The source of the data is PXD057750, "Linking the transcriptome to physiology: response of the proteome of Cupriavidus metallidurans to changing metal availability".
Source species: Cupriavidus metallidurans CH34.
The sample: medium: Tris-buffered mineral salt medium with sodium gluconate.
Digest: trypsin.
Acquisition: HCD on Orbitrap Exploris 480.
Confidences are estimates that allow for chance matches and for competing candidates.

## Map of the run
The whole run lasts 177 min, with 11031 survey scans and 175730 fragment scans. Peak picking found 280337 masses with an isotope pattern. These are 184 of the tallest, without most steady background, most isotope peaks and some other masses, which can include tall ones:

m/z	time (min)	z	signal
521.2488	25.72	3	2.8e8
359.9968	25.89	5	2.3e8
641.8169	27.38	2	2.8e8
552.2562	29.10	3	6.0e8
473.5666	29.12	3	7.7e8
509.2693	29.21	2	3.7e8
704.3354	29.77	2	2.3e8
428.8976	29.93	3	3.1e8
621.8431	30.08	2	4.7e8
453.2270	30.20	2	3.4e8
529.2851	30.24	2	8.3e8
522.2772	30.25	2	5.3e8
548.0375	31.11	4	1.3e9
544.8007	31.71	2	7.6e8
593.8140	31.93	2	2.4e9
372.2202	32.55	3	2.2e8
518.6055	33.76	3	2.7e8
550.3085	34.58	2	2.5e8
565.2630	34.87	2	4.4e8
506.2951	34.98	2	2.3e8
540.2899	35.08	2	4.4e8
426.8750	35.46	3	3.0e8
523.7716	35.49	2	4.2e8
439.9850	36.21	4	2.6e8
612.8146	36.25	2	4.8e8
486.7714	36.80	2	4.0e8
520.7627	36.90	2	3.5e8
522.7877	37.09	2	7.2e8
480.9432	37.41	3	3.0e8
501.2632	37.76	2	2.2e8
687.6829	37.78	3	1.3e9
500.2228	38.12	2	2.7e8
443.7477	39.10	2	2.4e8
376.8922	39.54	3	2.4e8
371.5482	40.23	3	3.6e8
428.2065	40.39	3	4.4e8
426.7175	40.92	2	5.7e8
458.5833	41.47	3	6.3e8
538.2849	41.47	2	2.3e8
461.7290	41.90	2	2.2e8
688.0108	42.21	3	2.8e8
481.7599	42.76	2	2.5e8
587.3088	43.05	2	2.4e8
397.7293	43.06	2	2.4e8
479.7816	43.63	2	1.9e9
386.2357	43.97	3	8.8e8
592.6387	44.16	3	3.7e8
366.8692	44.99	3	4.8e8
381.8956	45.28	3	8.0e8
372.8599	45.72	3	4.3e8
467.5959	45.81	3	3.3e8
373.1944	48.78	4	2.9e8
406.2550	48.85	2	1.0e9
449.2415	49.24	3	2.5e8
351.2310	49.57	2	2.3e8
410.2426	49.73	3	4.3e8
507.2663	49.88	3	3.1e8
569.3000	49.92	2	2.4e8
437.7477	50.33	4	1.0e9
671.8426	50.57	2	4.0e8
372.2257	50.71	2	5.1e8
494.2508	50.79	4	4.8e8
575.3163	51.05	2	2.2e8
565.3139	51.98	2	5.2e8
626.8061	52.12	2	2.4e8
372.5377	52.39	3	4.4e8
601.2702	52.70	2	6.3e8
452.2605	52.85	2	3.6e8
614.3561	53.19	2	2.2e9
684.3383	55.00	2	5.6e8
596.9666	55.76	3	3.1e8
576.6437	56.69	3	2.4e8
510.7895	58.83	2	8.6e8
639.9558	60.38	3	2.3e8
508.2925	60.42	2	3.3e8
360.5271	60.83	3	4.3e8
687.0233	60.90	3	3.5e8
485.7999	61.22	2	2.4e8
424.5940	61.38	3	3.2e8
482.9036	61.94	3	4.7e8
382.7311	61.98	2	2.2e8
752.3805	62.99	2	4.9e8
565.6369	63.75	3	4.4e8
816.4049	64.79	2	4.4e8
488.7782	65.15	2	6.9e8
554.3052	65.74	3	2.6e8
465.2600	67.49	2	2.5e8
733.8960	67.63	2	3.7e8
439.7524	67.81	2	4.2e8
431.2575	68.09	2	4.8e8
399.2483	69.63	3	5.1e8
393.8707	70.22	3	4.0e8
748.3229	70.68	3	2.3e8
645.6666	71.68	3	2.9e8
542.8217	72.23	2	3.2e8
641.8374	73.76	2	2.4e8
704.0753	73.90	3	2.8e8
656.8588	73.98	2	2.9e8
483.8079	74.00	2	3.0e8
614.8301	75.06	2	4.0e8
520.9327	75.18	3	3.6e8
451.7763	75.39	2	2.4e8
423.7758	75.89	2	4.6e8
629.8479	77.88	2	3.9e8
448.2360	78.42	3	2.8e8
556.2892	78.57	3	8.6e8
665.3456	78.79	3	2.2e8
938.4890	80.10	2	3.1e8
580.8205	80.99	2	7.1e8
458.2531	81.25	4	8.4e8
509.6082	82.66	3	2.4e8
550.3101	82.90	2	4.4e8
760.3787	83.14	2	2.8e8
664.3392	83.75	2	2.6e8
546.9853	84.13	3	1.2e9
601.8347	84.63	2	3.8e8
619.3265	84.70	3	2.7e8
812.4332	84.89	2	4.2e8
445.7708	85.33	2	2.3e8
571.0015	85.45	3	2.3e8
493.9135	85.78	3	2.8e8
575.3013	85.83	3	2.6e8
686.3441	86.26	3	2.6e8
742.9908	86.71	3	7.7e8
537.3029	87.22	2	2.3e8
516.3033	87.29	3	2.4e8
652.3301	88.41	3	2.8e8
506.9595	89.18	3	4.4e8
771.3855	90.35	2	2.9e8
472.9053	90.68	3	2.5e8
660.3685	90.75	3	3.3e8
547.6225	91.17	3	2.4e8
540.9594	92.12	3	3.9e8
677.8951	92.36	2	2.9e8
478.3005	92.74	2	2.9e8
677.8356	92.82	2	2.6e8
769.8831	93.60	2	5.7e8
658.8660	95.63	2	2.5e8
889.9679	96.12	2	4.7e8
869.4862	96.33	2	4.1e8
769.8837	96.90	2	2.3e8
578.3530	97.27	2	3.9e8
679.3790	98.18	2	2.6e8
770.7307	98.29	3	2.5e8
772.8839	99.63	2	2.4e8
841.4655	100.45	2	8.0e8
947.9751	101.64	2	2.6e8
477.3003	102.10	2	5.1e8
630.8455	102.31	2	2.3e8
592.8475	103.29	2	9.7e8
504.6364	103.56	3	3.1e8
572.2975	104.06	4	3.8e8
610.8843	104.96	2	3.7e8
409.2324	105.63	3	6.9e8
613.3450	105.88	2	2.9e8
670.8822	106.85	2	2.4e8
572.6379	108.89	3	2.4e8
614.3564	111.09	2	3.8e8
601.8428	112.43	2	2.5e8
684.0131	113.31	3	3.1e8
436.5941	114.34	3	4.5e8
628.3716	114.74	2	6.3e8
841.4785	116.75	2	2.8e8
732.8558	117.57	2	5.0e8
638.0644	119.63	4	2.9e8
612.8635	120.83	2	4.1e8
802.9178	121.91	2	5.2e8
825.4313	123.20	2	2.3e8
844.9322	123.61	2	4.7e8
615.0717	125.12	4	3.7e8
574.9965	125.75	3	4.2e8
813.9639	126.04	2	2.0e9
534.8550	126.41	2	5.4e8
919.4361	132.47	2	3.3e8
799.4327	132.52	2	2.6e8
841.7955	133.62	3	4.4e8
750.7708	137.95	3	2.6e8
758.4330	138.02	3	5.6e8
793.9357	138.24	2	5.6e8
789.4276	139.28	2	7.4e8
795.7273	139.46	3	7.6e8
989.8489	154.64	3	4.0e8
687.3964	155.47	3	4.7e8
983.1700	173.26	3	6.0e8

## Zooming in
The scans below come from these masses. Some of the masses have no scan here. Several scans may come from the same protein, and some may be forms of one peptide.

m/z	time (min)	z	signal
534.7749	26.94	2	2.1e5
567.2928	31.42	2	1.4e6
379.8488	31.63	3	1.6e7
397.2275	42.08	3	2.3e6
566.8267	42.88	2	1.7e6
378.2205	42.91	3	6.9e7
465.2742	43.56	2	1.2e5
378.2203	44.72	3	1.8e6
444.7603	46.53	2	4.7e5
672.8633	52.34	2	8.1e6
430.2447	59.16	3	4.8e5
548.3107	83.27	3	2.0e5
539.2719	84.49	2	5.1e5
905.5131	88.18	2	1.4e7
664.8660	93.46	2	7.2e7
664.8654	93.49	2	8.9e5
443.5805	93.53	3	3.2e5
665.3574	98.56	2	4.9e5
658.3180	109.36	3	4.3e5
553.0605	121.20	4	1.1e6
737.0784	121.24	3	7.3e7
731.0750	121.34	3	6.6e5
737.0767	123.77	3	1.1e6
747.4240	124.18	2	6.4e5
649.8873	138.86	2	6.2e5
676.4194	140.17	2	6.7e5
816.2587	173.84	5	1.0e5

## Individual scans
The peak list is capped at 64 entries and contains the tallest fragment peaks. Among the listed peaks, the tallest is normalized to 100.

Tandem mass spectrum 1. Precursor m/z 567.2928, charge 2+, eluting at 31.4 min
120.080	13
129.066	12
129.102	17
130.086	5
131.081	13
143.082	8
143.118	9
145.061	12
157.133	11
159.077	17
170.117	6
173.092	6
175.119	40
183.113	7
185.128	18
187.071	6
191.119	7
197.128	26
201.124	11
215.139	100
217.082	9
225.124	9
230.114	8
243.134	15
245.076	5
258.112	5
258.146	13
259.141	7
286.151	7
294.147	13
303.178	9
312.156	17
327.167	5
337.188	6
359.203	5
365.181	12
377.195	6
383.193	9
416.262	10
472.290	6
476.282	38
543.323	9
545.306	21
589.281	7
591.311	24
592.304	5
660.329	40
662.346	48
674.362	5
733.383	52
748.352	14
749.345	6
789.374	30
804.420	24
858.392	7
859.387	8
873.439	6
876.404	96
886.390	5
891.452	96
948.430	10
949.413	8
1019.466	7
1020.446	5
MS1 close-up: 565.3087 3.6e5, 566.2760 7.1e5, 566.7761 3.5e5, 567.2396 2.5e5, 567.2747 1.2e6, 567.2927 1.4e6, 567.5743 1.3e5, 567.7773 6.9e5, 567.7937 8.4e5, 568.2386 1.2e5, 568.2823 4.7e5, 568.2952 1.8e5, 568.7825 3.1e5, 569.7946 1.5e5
Top candidate: EISAAADTVTR, 99%
Protein: Cation/multidrug efflux system, mebrane-fusion component (Modular protein) (RND family) (Rmet_1943, Q1LM04)
Fragment matches: 175.119 [y1], 476.282 [y4], 591.311 [y5], 662.346 [y6], 733.383 [y7], 804.420 [y8], 891.452 [y9], 243.134 [b2], 259.141 [y2-NH3], 873.439 [y9-H2O], 225.124 [b2-H2O], 312.156 [b3-H2O], 383.193 [b4-H2O], 215.139 [a2], 131.081 [internal-SA-CO], 143.082 [internal-AA], 159.077 [internal-SA], 183.113 [internal-IS-H2O], 187.071 [internal-AD], 201.124 [internal-IS], 217.082 [internal-DT], 230.114 [internal-SAA]

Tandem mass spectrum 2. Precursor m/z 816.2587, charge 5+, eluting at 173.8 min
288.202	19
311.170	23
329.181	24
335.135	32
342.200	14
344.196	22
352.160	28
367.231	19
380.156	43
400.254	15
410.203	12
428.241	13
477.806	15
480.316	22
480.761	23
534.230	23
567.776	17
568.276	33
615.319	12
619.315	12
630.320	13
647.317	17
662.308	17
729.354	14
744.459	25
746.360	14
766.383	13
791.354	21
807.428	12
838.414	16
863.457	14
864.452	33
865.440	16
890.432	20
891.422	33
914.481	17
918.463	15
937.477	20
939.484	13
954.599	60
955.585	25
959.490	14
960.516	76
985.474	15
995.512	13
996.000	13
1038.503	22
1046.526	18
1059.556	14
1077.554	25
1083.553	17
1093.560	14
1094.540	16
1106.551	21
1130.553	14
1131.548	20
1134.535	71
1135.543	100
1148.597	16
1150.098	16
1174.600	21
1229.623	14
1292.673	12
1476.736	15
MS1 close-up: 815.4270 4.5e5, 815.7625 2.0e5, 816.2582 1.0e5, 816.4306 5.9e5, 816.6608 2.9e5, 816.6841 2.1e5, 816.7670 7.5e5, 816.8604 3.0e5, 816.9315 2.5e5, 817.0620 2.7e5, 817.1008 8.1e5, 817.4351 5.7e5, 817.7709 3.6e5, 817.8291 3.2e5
Top candidate: LTNVPVIPVLEYHSVDDALHISEALVAGGLPLLEITLR, 55%; else another sequence or form, 45%
Protein: 2-dehydro-3-deoxy-phosphogluconate aldolase (eda, Q1LDZ6), if the peptide is right
Fragment matches: 288.202 [y2], 744.459 [y6], 954.599 [y8], 477.806 [y8^2], 329.181 [b3], 311.170 [b3-H2O], 937.477 [b17-H2O^2]

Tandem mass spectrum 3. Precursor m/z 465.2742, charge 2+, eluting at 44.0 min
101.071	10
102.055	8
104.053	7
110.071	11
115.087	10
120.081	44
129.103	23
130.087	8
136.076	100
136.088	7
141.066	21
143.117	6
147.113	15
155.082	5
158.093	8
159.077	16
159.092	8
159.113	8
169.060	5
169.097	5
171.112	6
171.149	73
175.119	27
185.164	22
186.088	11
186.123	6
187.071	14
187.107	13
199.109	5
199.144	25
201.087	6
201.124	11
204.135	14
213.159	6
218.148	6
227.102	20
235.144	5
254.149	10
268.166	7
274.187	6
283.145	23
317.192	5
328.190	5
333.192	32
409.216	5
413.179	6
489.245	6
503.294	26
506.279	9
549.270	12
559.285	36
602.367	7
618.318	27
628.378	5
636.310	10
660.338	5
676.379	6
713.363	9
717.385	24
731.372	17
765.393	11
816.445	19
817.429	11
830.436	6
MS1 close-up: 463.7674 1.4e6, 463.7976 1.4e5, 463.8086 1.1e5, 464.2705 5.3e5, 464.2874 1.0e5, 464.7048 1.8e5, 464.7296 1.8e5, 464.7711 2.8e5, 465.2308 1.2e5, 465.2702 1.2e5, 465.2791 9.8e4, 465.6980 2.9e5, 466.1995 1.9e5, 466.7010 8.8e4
Top candidate: LVDVGATVR, 99%
Protein: Cation/multidrug efflux system, mebrane-fusion component (Modular protein) (RND family) (Rmet_1943, Q1LM04)
Fragment matches: 175.119 [y1], 274.187 [y2], 503.294 [y5], 602.367 [y6], 717.385 [y7], 816.445 [y8], 213.159 [b2], 328.190 [b3], 158.093 [y1-NH3], 185.164 [a2]

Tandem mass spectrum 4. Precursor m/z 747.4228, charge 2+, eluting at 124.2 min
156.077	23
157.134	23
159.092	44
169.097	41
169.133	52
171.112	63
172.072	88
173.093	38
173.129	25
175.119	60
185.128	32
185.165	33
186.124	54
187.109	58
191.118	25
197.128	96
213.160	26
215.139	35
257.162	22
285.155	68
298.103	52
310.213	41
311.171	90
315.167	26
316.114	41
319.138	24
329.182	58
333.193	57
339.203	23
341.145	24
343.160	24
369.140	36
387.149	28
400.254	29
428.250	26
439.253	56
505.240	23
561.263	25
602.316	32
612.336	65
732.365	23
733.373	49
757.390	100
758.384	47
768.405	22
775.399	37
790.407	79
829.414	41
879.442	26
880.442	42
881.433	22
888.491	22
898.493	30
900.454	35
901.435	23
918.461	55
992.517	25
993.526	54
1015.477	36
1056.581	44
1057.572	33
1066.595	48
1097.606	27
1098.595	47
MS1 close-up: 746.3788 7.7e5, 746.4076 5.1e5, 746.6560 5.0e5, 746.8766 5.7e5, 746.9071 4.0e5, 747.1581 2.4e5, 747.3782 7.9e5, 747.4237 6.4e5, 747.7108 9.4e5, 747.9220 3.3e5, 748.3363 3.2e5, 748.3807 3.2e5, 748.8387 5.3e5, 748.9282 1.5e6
Top candidate: LTNVPVIPVLEYH, 99%
Protein: 2-dehydro-3-deoxy-phosphogluconate aldolase (eda, Q1LDZ6)
Fragment matches: 156.077 [y1], 319.138 [y2], 561.263 [y4], 757.390 [y6], 1066.595 [y9], 215.139 [b2], 329.182 [b3], 428.250 [b4], 197.128 [b2-H2O], 311.171 [b3-H2O], 400.254 [a4]

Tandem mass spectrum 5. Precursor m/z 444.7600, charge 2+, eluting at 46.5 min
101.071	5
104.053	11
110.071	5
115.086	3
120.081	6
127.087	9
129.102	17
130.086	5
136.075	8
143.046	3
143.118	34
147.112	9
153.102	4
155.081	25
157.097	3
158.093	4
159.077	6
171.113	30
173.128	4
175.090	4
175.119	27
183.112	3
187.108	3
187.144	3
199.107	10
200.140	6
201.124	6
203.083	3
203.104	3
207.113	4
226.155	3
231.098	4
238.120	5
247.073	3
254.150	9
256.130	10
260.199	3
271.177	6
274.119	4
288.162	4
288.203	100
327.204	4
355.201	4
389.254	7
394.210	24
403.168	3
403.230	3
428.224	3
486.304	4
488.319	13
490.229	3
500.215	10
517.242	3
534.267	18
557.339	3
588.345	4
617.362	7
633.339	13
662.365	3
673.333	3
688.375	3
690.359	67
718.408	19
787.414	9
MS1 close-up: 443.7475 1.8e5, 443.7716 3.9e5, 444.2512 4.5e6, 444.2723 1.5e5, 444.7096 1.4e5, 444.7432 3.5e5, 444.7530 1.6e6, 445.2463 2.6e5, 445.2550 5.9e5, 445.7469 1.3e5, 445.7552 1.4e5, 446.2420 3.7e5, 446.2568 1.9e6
Top candidate: GITEVTIR, 95%
Protein: Cation/multidrug efflux system, mebrane-fusion component (Modular protein) (RND family) (Rmet_1943, Q1LM04)
Fragment matches: 175.119 [y1], 288.203 [y2], 389.254 [y3], 488.319 [y4], 617.362 [y5], 718.408 [y6], 171.113 [b2], 158.093 [y1-NH3], 271.177 [y2-NH3], 153.102 [b2-H2O], 254.150 [b3-H2O], 143.118 [a2], 173.128 [internal-VT-CO], 183.112 [internal-VT-H2O], 201.124 [internal-VT], 203.104 [internal-TE-CO], 231.098 [internal-TE]
Another precursor seems to contribute: TPGVMDIR, 2+, precursor 444.73. Ions: 199.107 [b2], 256.130 [b3], 403.230 [y3], 534.267 [y4], 633.339 [y5], 690.359 [y6], 787.414 [y7]

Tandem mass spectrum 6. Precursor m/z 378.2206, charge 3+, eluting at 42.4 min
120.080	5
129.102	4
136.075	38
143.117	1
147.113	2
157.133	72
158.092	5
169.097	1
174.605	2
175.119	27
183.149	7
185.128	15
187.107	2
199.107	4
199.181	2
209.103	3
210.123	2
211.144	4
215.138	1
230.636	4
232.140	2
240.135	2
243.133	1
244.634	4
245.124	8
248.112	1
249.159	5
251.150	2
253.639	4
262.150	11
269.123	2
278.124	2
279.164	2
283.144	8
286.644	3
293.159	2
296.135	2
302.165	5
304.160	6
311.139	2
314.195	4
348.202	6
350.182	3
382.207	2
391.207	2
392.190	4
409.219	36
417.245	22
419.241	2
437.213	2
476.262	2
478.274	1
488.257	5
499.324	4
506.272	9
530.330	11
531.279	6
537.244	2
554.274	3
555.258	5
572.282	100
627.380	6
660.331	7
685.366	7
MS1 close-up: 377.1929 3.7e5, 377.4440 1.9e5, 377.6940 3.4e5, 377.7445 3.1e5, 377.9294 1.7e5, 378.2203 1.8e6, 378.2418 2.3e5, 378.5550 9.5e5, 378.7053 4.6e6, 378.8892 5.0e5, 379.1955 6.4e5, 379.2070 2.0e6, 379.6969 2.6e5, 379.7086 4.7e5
Top candidate: PIHASPLLER, 99%
Protein: 2-dehydro-3-deoxy-phosphogluconate aldolase (eda, Q1LDZ6)
Fragment matches: 175.119 [y1], 304.160 [y2], 417.245 [y3], 530.330 [y4], 627.380 [y5], 314.195 [y5^2], 211.144 [b2], 348.202 [b3], 174.605 [b3^2], 419.241 [b4], 210.123 [b4^2], 506.272 [b5], 253.639 [b5^2], 302.165 [b6^2], 158.092 [y1-NH3], 488.257 [b5-H2O], 244.634 [b5-H2O^2], 293.159 [b6-H2O^2], 183.149 [a2], 478.274 [a5], 278.124 [internal-HAS-H2O], 296.135 [internal-HAS], 409.219 [internal-IHAS]

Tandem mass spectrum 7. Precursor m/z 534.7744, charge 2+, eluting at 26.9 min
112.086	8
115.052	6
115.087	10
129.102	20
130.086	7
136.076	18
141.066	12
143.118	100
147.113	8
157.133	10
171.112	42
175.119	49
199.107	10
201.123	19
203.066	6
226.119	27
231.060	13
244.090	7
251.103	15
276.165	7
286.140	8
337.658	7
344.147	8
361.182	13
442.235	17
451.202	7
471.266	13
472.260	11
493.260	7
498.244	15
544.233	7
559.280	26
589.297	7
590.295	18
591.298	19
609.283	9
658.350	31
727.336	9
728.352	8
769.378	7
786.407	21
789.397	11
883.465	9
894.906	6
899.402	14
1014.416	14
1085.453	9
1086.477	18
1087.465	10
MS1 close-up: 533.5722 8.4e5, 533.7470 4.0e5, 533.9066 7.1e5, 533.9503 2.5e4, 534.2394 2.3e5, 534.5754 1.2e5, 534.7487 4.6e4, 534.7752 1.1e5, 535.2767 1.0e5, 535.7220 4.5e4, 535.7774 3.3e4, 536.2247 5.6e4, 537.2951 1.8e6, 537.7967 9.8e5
Top candidate: GGAPQVSAPER, 98%
Protein: Transcriptional regulator AbiEi antitoxin N-terminal domain-containing protein (Rmet_1561, Q1LN32)
Fragment matches: 175.119 [y1], 472.260 [y4], 559.280 [y5], 658.350 [y6], 786.407 [y7], 883.465 [y8], 442.235 [y8^2], 115.052 [b2], 769.378 [y7-NH3], 226.119 [internal-GAP], 112.086 [Imm-R-NH3]
Another precursor seems to contribute: AVDDIADGDTQHADR, 3+, precursor 533.57. Ions: 171.112 [b2], 286.140 [b3], 361.182 [y3], 498.244 [y4], 1014.416 [y9], 1085.453 [y10]

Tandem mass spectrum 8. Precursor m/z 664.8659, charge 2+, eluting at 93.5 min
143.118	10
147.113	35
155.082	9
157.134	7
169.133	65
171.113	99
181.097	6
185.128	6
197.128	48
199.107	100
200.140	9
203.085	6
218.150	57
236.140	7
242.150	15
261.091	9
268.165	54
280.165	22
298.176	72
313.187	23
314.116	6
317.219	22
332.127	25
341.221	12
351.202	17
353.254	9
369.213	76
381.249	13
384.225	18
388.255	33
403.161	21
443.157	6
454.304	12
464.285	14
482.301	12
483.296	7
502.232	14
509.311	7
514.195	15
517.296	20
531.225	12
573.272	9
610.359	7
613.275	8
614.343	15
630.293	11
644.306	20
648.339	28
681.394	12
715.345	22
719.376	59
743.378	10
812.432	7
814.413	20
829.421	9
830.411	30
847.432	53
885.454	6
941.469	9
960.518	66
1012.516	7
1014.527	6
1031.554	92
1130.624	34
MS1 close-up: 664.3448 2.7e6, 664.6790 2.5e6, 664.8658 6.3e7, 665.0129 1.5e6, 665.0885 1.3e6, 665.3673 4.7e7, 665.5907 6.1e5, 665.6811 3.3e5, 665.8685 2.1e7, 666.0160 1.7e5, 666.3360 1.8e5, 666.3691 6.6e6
Top candidate: TPVALQAMEAVAK, 99%
Protein: 2-dehydro-3-deoxy-phosphogluconate aldolase (eda, Q1LDZ6)
Fragment matches: 147.113 [y1], 218.150 [y2], 317.219 [y3], 388.255 [y4], 517.296 [y5], 648.339 [y6], 719.376 [y7], 847.432 [y8], 960.518 [y9], 1031.554 [y10], 1130.624 [y11], 614.343 [y12^2], 199.107 [b2], 298.176 [b3], 369.213 [b4], 482.301 [b5], 610.359 [b6], 681.394 [b7], 812.432 [b8], 941.469 [b9], 1012.516 [b10], 200.140 [y2-H2O], 829.421 [y8-H2O], 830.411 [y8-NH3], 1014.527 [y10-NH3], 181.097 [b2-H2O], 280.165 [b3-H2O], 351.202 [b4-H2O], 464.285 [b5-H2O], 171.113 [a2], 454.304 [a5], 157.134 [internal-AL-CO], 169.133 [internal-PV-CO], 185.128 [internal-AL], 197.128 [internal-PV], 203.085 [internal-AM], 242.150 [internal-LQ], 261.091 [internal-ME], 268.165 [internal-PVA], 313.187 [internal-ALQ], 314.116 [internal-AME-H2O], 332.127 [internal-AME], 381.249 [internal-PVAL], 384.225 [internal-ALQA], 403.161 [internal-AMEA], 509.311 [internal-PVALQ]

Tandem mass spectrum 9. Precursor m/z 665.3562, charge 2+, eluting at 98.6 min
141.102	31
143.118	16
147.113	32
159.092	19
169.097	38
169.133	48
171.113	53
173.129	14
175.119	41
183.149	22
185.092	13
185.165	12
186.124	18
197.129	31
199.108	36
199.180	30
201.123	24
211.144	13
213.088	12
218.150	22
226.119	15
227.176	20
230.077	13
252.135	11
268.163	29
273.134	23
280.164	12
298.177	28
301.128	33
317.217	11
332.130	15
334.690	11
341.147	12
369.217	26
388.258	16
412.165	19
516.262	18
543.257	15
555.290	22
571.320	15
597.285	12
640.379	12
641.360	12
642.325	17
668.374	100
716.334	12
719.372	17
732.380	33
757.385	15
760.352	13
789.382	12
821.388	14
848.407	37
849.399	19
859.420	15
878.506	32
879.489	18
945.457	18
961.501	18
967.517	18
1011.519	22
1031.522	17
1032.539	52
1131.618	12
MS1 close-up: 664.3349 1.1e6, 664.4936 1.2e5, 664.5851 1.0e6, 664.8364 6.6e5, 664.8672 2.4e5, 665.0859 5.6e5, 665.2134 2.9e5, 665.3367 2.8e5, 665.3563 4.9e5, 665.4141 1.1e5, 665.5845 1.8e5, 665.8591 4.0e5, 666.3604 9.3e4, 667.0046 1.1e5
Compared with scan 8, the neutral mass is about 0.98 Da heavier. Recurring here: that scan's b2, b3, b4, y1, y2, y3, y4 and y7. Shifted by that mass: scan 8's y8 to 848.407, y9 to 961.501, y10 to 1032.539, y11 to 1131.618.
Top candidate: TPVALQ(+0.98)AMEAVAK, 99%
Protein: 2-dehydro-3-deoxy-phosphogluconate aldolase (eda, Q1LDZ6)
Fragment matches: 147.113 [y1], 218.150 [y2], 317.217 [y3], 388.258 [y4], 719.372 [y7], 848.407 [y8], 961.501 [y9], 1032.539 [y10], 1131.618 [y11], 199.108 [b2], 298.177 [b3], 369.217 [b4], 201.123 [y2-NH3], 280.164 [b3-H2O], 171.113 [a2], 268.163 [internal-PVA], 332.130 [internal-Q(+0.98)AM]

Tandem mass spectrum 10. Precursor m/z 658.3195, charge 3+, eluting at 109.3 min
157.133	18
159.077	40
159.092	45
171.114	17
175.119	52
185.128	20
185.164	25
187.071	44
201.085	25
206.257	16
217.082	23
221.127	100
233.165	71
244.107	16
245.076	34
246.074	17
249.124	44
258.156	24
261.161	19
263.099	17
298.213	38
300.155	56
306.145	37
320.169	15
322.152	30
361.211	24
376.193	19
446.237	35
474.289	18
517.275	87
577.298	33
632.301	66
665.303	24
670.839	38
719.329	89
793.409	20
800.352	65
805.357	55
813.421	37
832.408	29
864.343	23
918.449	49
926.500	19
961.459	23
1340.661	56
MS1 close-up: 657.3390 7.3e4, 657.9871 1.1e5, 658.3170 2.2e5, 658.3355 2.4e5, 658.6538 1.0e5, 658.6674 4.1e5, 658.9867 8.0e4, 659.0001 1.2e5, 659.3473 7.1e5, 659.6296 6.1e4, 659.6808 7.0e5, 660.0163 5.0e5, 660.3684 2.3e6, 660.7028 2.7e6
Top candidate: LFDEQPDAMLHVGPFEK, 85%; else another sequence or form, 15%
Protein: Transcriptional regulator AbiEi antitoxin N-terminal domain-containing protein (Rmet_1561, Q1LN32)
Fragment matches: 577.298 [y5], 813.421 [y7], 926.500 [y8], 1340.661 [y12], 670.839 [y12^2], 261.161 [b2], 376.193 [b3], 233.165 [a2]

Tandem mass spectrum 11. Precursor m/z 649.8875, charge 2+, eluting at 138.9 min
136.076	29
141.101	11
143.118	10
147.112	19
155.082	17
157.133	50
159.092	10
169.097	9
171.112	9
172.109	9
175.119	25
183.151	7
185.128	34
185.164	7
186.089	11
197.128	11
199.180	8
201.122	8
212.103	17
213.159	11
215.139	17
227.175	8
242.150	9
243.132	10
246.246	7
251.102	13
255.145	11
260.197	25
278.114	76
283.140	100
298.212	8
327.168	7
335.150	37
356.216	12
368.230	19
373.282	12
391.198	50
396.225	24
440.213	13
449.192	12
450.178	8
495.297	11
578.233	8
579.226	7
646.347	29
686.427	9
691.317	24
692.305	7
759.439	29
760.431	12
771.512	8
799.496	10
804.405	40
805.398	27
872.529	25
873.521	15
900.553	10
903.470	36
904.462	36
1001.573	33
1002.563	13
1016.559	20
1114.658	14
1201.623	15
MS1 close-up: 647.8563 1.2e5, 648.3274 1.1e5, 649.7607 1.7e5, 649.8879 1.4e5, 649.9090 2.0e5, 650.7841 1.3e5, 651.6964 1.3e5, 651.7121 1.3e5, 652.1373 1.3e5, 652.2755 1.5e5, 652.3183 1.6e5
Top candidate: ALLELLSEVGVR, 90%
Protein: Transcriptional regulator AbiEi antitoxin N-terminal domain-containing protein (Rmet_1561, Q1LN32)
Fragment matches: 175.119 [y1], 646.347 [y6], 759.439 [y7], 872.529 [y8], 1001.573 [y9], 1114.658 [y10], 185.128 [b2], 298.212 [b3], 157.133 [a2], 356.216 [internal-LLE]

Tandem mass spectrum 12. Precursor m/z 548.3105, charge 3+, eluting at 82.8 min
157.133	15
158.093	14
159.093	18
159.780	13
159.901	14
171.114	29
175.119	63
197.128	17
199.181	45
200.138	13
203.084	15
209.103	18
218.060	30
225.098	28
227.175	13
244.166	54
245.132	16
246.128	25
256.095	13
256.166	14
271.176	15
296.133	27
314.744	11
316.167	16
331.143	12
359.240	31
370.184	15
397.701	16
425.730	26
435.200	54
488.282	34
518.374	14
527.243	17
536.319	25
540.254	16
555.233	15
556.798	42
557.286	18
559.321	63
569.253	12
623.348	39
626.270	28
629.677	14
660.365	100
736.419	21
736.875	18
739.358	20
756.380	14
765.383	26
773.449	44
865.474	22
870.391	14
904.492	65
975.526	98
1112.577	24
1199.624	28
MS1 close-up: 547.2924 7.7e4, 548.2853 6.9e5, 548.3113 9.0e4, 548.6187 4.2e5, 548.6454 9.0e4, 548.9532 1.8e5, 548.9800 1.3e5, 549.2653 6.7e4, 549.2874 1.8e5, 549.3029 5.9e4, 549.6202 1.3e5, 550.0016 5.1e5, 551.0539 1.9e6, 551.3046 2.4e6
Top candidate: not identified

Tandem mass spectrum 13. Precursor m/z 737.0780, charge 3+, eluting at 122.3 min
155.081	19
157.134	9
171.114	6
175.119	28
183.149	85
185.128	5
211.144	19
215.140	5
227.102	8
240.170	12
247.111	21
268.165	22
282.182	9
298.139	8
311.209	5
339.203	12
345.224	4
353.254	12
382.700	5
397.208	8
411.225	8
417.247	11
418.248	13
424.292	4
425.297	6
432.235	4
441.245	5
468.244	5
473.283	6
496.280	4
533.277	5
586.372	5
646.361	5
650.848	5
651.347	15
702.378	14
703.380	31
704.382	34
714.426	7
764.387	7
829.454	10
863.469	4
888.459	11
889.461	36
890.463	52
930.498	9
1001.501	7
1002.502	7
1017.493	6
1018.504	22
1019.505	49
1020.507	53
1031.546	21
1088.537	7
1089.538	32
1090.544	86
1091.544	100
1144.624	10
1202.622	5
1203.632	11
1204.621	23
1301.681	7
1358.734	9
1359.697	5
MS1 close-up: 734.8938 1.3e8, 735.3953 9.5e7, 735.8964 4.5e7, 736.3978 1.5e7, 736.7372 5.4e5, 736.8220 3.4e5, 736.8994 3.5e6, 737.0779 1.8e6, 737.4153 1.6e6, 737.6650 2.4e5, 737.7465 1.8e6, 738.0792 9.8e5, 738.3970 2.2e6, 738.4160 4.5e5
Top candidate: ALPEAVVGAGTVLTTDQLQAVR, 90%
Protein: 2-dehydro-3-deoxy-phosphogluconate aldolase (eda, Q1LDZ6)
Fragment matches: 175.119 [y1], 345.224 [y3], 473.283 [y4], 586.372 [y5], 714.426 [y6], 829.454 [y7], 930.498 [y8], 1031.546 [y9], 1144.624 [y10], 185.128 [b2], 282.182 [b3], 411.225 [b4], 157.134 [a2]

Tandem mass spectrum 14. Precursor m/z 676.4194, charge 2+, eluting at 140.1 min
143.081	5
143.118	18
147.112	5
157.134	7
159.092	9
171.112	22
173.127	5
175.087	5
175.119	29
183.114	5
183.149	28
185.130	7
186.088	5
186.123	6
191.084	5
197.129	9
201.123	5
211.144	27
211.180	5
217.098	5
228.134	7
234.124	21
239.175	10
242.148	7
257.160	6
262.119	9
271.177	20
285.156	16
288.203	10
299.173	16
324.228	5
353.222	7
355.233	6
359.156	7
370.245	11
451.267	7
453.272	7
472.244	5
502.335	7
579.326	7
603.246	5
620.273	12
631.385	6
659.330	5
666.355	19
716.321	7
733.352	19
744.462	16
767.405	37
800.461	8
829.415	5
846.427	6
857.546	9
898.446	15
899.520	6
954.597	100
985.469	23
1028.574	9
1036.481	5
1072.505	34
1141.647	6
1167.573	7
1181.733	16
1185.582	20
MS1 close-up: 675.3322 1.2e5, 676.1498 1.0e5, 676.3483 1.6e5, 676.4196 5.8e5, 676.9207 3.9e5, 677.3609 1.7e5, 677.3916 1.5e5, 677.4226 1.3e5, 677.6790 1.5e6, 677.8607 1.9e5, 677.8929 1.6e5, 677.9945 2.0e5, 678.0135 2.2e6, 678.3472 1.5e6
Top candidate: VAGGLPLLEITLR, 99%
Protein: 2-dehydro-3-deoxy-phosphogluconate aldolase (eda, Q1LDZ6)
Fragment matches: 175.119 [y1], 288.203 [y2], 502.335 [y4], 744.462 [y6], 857.546 [y7], 954.597 [y8], 1181.733 [y11], 171.112 [b2], 228.134 [b3], 285.156 [b4], 271.177 [y2-NH3], 143.118 [a2], 257.160 [a4], 186.088 [internal-AGG], 299.173 [internal-AGGL], 324.228 [internal-LPL], 453.272 [internal-PLLE]

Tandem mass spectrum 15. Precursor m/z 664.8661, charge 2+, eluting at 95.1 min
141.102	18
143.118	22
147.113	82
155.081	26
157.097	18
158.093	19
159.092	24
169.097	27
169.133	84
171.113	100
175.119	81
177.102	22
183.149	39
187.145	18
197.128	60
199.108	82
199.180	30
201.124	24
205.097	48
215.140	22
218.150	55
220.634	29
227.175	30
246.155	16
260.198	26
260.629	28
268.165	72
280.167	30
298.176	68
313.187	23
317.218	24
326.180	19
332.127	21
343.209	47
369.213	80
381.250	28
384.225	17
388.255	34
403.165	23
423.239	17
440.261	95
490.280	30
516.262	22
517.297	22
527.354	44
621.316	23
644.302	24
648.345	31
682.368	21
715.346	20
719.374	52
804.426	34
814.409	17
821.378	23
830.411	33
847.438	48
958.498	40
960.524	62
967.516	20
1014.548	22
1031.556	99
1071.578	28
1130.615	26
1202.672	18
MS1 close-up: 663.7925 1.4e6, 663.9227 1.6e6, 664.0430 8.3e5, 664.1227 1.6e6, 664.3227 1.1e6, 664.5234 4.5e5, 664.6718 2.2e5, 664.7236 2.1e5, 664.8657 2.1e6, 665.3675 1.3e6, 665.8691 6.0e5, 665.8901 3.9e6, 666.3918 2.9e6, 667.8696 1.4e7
The same precursor as scan 8, but 2 min later. The peaks in common include that scan's y3, y4, y5, y7, y8, y9, y10 and y11.
Top candidate: TPVALQAMEAVAK, 99%
Protein: 2-dehydro-3-deoxy-phosphogluconate aldolase (eda, Q1LDZ6)
Fragment matches: 147.113 [y1], 218.150 [y2], 317.218 [y3], 388.255 [y4], 517.297 [y5], 719.374 [y7], 847.438 [y8], 960.524 [y9], 1031.556 [y10], 1130.615 [y11], 199.108 [b2], 298.176 [b3], 369.213 [b4], 201.124 [y2-NH3], 830.411 [y8-NH3], 280.167 [b3-H2O], 171.113 [a2], 169.133 [internal-PV-CO], 197.128 [internal-PV], 268.165 [internal-PVA], 313.187 [internal-ALQ], 332.127 [internal-AME], 381.250 [internal-PVAL], 384.225 [internal-ALQA], 403.165 [internal-AMEA]

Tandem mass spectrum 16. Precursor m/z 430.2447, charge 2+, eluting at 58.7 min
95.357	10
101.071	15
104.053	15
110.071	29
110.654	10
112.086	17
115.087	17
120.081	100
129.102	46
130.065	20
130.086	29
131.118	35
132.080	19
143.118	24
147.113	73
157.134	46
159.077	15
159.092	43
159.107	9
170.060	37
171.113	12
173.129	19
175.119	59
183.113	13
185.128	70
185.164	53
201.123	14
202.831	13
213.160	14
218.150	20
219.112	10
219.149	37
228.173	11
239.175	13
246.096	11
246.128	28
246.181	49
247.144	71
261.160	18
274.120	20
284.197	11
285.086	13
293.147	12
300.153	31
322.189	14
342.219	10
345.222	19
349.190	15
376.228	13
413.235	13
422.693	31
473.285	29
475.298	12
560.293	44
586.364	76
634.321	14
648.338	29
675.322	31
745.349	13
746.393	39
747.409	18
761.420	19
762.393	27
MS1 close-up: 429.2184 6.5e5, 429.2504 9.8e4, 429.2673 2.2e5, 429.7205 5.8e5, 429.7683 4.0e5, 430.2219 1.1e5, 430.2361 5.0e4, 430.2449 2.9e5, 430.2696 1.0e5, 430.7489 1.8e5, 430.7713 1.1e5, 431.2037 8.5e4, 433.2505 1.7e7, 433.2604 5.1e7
Top candidate: LC(+57.02)LQLGR, 80%; else another sequence or form, 20%
Protein: Transcriptional regulator AbiEi antitoxin N-terminal domain-containing protein (Rmet_1561, Q1LN32), if the peptide is right
Fragment matches: 175.119 [y1], 345.222 [y3], 473.285 [y4], 586.364 [y5], 746.393 [y6], 274.120 [b2], 246.128 [a2], 101.071 [Imm-Q], 112.086 [Imm-R-NH3]

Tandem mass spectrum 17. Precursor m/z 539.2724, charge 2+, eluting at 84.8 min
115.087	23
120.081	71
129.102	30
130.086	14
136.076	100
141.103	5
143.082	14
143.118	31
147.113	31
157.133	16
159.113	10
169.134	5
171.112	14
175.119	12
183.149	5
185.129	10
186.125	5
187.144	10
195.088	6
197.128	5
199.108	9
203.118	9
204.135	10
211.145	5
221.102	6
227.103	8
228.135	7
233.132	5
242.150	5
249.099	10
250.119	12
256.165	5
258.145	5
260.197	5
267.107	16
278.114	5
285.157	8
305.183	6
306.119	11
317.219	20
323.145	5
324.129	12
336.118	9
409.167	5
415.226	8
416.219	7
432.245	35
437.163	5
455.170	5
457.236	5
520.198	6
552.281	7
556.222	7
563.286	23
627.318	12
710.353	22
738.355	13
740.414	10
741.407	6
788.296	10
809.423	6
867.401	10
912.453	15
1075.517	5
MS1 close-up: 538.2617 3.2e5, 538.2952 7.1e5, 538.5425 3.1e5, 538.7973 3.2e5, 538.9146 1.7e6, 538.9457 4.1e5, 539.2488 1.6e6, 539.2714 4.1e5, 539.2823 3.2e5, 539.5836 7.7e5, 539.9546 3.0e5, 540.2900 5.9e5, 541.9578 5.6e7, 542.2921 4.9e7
Top candidate: LPEWFTER, 90%
Protein: Transcriptional regulator AbiEi antitoxin N-terminal domain-containing protein (Rmet_1561, Q1LN32)
Fragment matches: 175.119 [y1], 552.281 [y4], 738.355 [y5], 867.401 [y6], 211.145 [b2], 183.149 [a2], 120.081 [Imm-F]

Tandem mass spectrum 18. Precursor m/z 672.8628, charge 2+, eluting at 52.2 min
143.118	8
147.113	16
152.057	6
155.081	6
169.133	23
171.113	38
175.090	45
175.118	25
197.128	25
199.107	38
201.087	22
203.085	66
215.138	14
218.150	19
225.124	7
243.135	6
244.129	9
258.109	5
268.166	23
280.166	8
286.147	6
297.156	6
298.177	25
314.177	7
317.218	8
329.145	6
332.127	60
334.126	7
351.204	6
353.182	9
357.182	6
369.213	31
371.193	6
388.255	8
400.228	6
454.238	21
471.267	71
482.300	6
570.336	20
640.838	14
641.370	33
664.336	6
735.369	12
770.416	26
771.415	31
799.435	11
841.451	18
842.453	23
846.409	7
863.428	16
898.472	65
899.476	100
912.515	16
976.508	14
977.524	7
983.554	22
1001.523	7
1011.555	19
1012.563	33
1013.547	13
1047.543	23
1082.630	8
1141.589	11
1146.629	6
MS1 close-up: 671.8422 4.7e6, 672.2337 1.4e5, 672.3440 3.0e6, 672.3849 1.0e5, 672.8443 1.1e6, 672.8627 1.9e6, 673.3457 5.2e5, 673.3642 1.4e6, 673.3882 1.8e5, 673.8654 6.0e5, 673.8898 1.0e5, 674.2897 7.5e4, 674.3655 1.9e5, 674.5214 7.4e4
Relative to scan 15, this peptide measures about 15.99 Da heavier. The peaks in common include scan 15's b2, b3, b4, y1, y2, y3 and y4. Shifted by that mass: that scan's y7 to 735.369, y8 to 863.428, y9 to 976.508, y10 to 1047.543.
Top candidate: TPVALQAM(+15.99)EAVAK, 99%
Protein: 2-dehydro-3-deoxy-phosphogluconate aldolase (eda, Q1LDZ6)
Fragment matches: 147.113 [y1], 218.150 [y2], 317.218 [y3], 388.255 [y4], 664.336 [y6], 735.369 [y7], 863.428 [y8], 976.508 [y9], 1047.543 [y10], 199.107 [b2], 298.177 [b3], 369.213 [b4], 482.300 [b5], 799.435 [y8-CH4SO], 846.409 [y8-NH3], 912.515 [y9-CH4SO], 983.554 [y10-CH4SO], 280.166 [b3-H2O], 351.204 [b4-H2O], 171.113 [a2], 268.166 [internal-PVA], 371.193 [internal-EAVA]
Another precursor seems to contribute: MAELGAEAVPAQR, 2+, precursor 671.84. Ions: 175.118 [y1], 203.085 [b2], 332.127 [b3], 471.267 [y4], 570.336 [y5], 641.370 [y6], 770.416 [y7], 841.451 [y8], 898.472 [y9], 1011.555 [y10]

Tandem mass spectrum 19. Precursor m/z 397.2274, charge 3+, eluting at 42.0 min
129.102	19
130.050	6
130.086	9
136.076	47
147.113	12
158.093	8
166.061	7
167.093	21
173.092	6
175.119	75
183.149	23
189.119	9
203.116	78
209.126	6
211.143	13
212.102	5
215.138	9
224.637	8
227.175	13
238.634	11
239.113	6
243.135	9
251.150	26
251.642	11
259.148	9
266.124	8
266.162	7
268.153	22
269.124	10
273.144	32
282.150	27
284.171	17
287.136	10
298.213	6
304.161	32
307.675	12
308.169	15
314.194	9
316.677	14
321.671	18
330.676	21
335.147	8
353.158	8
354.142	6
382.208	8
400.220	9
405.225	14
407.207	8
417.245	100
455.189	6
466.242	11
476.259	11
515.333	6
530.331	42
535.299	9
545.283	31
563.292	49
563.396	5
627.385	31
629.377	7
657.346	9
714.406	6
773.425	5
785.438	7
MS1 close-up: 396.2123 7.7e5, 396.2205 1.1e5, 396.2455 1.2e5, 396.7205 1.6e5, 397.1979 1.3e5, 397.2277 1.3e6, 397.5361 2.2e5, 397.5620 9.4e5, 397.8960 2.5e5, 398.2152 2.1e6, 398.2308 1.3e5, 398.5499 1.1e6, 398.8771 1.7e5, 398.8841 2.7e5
Compared with scan 6, this peptide measures about 57.02 Da heavier. Shared peaks include scan 6's b2, y1, y2, y3, y4, y5 and y5^2. Moved by the same mass, divided by the ion's charge: that scan's b3 to 405.225, b3^2 to 203.116, b4 to 476.259, b4^2 to 238.634, b5 to 563.292.
Top candidate: PIH(+57.02)ASPLLER, 75%; else (+57.02)-PIHASPLLER, 10%
Protein: 2-dehydro-3-deoxy-phosphogluconate aldolase (eda, Q1LDZ6)
Fragment matches under the best match: 175.119 [y1], 304.161 [y2], 417.245 [y3], 209.126 [y3^2], 530.331 [y4], 627.385 [y5], 314.194 [y5^2], 714.406 [y6], 211.143 [b2], 405.225 [b3], 203.116 [b3^2], 476.259 [b4], 238.634 [b4^2], 563.292 [b5], 282.150 [b5^2], 330.676 [b6^2], 773.425 [b7], 158.093 [y1-NH3], 287.136 [y2-NH3], 400.220 [y3-NH3], 545.283 [b5-H2O], 273.144 [b5-H2O^2], 321.671 [b6-H2O^2], 183.149 [a2], 535.299 [a5], 215.138 [internal-LE-CO], 227.175 [internal-LL], 243.135 [internal-LE], 266.124 [internal-H(+57.02)A], 308.169 [internal-IH(+57.02)], 335.147 [internal-H(+57.02)AS-H2O], 353.158 [internal-H(+57.02)AS], 466.242 [internal-IH(+57.02)AS]

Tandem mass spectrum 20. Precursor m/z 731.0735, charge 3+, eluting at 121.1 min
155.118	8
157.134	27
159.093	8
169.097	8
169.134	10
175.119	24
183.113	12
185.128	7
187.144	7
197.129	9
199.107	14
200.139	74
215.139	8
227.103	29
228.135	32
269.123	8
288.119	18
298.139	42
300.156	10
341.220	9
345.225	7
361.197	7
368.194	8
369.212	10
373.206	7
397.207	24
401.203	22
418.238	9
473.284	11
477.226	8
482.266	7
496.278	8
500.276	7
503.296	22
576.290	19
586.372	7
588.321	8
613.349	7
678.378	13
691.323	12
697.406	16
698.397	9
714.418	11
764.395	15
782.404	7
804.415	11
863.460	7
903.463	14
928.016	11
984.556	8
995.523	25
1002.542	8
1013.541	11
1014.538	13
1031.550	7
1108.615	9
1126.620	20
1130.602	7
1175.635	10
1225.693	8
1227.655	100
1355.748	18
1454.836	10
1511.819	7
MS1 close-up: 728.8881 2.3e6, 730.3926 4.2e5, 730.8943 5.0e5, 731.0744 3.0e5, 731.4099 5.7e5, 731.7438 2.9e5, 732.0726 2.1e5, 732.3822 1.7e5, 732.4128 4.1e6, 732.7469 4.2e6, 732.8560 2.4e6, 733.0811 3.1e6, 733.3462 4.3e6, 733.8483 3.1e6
Top candidate: ALPEAVVGAGTVLT(-18.01)TDQLQAVR, 35%; else ALPEAVVGAGTVLTT(-18.01)DQLQAVR, 30%; else ALPEAVVGAGTVLTTD(-18.01)QLQAVR, 20%; else another sequence or form, 15%
Protein: 2-dehydro-3-deoxy-phosphogluconate aldolase (eda, Q1LDZ6)
Fragment matches under the best match: 175.119 [y1], 345.225 [y3], 473.284 [y4], 586.372 [y5], 1013.541 [y9], 1126.620 [y10], 1225.693 [y11], 613.349 [y11^2], 1511.819 [y15], 185.128 [b2], 482.266 [b5], 697.406 [y6-NH3], 995.523 [y9-H2O], 1108.615 [y10-H2O], 157.134 [a2], 228.135 [internal-VGA], 298.139 [internal-PEA], 300.156 [internal-EAV], 397.207 [internal-PEAV], 496.278 [internal-PEAVV], 1014.538 [y9 iso1]

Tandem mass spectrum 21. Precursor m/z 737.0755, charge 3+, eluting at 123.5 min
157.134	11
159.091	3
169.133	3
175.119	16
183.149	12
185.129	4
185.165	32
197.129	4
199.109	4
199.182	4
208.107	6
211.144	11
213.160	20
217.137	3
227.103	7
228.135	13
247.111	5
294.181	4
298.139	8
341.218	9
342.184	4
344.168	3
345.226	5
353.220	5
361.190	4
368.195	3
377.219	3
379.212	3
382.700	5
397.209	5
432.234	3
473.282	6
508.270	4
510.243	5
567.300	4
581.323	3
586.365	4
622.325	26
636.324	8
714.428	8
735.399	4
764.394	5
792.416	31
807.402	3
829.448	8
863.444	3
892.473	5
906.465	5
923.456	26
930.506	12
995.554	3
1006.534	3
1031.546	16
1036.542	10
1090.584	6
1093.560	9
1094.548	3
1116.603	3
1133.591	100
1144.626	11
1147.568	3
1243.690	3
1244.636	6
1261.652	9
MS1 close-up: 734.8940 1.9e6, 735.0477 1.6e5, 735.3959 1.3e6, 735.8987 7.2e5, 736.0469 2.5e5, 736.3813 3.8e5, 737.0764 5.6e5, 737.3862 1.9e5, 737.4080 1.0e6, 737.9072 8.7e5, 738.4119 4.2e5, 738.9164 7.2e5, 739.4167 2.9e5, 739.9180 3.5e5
Same precursor as scan 13. The peaks in common include that scan's y3, y4, y5, y6, y7, y8, y9 and y10.
Top candidate: ALPEAVVGAGTVLTTDQLQAVR, 99%
Protein: 2-dehydro-3-deoxy-phosphogluconate aldolase (eda, Q1LDZ6)
Fragment matches: 175.119 [y1], 345.226 [y3], 473.282 [y4], 586.365 [y5], 714.428 [y6], 829.448 [y7], 930.506 [y8], 1031.546 [y9], 1144.626 [y10], 1243.690 [y11], 185.129 [b2], 581.323 [b6], 157.134 [a2]

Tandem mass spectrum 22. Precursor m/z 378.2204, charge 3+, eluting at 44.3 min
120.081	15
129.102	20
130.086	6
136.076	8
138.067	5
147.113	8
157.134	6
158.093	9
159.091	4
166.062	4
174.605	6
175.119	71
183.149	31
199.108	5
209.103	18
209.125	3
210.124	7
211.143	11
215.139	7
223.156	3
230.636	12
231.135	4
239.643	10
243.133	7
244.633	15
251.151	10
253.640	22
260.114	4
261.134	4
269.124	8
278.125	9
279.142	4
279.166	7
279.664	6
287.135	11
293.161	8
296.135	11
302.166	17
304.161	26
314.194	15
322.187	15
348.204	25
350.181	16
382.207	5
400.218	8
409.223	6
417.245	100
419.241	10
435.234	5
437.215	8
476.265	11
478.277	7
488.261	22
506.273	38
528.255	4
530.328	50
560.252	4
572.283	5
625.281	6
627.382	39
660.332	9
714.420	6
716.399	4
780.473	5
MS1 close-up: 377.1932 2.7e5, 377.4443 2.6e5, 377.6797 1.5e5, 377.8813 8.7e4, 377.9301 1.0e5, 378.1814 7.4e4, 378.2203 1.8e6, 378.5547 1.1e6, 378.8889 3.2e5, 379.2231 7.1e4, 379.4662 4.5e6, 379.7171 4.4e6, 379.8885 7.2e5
Same precursor as scan 6, but 2 min later. The peaks in common include scan 6's b5^2, b6^2, y1, y2, y3, y4, y5 and y5^2.
Top candidate: PIHASPLLER, 99%
Protein: 2-dehydro-3-deoxy-phosphogluconate aldolase (eda, Q1LDZ6)
Fragment matches: 175.119 [y1], 304.161 [y2], 417.245 [y3], 209.125 [y3^2], 530.328 [y4], 627.382 [y5], 314.194 [y5^2], 714.420 [y6], 211.143 [b2], 348.204 [b3], 174.605 [b3^2], 419.241 [b4], 210.124 [b4^2], 506.273 [b5], 253.640 [b5^2], 302.166 [b6^2], 158.093 [y1-NH3], 287.135 [y2-NH3], 400.218 [y3-NH3], 488.261 [b5-H2O], 244.633 [b5-H2O^2], 293.161 [b6-H2O^2], 183.149 [a2], 478.277 [a5], 209.103 [internal-HA], 215.139 [internal-LE-CO], 223.156 [internal-IH-CO], 243.133 [internal-LE], 251.151 [internal-IH], 278.125 [internal-HAS-H2O], 296.135 [internal-HAS], 322.187 [internal-IHA]

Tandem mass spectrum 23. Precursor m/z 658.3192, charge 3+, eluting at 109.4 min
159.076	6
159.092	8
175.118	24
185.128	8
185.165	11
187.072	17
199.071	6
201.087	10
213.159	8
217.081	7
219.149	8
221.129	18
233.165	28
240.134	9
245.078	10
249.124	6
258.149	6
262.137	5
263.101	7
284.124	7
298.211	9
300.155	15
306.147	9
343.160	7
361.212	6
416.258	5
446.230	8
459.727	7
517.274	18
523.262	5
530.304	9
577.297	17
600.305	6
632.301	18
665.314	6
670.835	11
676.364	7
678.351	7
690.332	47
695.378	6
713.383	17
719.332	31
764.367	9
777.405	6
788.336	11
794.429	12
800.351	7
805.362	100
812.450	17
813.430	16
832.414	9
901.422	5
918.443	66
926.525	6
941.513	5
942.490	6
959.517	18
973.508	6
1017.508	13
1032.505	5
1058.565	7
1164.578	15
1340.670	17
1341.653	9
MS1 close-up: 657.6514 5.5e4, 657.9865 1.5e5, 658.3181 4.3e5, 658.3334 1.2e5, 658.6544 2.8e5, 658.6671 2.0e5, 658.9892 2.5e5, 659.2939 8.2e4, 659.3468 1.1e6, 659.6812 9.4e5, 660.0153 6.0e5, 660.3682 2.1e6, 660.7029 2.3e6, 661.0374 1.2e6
Same precursor as scan 10 and at about the same time. Shared peaks include that scan's y5, y7, y12 and y12^2.
Top candidate: LFDEQPDAMLHVGPFEK, 85%; else another sequence or form, 15%
Protein: Transcriptional regulator AbiEi antitoxin N-terminal domain-containing protein (Rmet_1561, Q1LN32)
Fragment matches: 577.297 [y5], 676.364 [y6], 813.430 [y7], 926.525 [y8], 1340.670 [y12], 670.835 [y12^2], 258.149 [y2-H2O], 690.332 [b12-NH3^2], 233.165 [a2]

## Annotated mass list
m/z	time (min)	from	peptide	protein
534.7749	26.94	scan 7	GGAPQVSAPER	Transcriptional regulator AbiEi antitoxin N-terminal domain-containing protein (Q1LN32)
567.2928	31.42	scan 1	EISAAADTVTR	Cation/multidrug efflux system, mebrane-fusion component (Modular protein) (RND family) (Q1LM04)
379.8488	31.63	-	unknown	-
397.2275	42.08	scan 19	PIH(+57.02)ASPLLER (site uncertain)	eda
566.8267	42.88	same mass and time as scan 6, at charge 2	PIHASPLLER	eda
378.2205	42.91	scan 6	PIHASPLLER	eda
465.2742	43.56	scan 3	LVDVGATVR	Cation/multidrug efflux system, mebrane-fusion component (Modular protein) (RND family) (Q1LM04)
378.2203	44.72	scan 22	PIHASPLLER	eda
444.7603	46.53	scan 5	GITEVTIR	Cation/multidrug efflux system, mebrane-fusion component (Modular protein) (RND family) (Q1LM04)
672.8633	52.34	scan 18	TPVALQAM(+15.99)EAVAK	eda
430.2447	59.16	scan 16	LC(+57.02)LQLGR (uncertain)	Transcriptional regulator AbiEi antitoxin N-terminal domain-containing protein (Q1LN32), if the peptide is right
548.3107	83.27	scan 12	unknown	-
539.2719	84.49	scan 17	LPEWFTER	Transcriptional regulator AbiEi antitoxin N-terminal domain-containing protein (Q1LN32)
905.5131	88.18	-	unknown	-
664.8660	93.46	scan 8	TPVALQAMEAVAK	eda
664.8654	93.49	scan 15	TPVALQAMEAVAK	eda
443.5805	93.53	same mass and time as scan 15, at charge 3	TPVALQAMEAVAK	eda
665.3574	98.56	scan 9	TPVALQ(+0.98)AMEAVAK	eda
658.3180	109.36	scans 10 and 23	LFDEQPDAMLHVGPFEK	Transcriptional regulator AbiEi antitoxin N-terminal domain-containing protein (Q1LN32)
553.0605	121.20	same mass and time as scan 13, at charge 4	ALPEAVVGAGTVLTTDQLQAVR	eda
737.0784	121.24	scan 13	ALPEAVVGAGTVLTTDQLQAVR	eda
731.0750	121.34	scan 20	ALPEAVVGAGTVLT(-18.01)TDQLQAVR (site uncertain)	eda
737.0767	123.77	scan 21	ALPEAVVGAGTVLTTDQLQAVR	eda
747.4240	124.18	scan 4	LTNVPVIPVLEYH	eda
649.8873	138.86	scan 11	ALLELLSEVGVR	Transcriptional regulator AbiEi antitoxin N-terminal domain-containing protein (Q1LN32)
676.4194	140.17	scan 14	VAGGLPLLEITLR	eda
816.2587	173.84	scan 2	LTNVPVIPVLEYHSVDDALHISEALVAGGLPLLEITLR (uncertain)	eda, if the peptide is right

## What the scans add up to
- Scans 1, 3 and 5: 3 peptides of Cation/multidrug efflux system, mebrane-fusion component (Modular protein) (RND family) (Rmet_1943, Q1LM04). These scans cover residues 211-219, 357-364 and 379-389 of its 523 residues.
- Scans 4, 6, 8, 9, 13, 14, 15, 18, 19, 20, 21 and 22: 5 peptides of 2-dehydro-3-deoxy-phosphogluconate aldolase (eda, Q1LDZ6). These scans cover residues 2-24 and 37-84 of its 213 residues. Scan 2 may belong here too.
- Scans 7, 10, 11, 17 and 23: 4 peptides of Transcriptional regulator AbiEi antitoxin N-terminal domain-containing protein (Rmet_1561, Q1LN32). These scans cover residues 110-117, 127-143 and 145-167 of its 245 residues. Scan 16 may belong here too.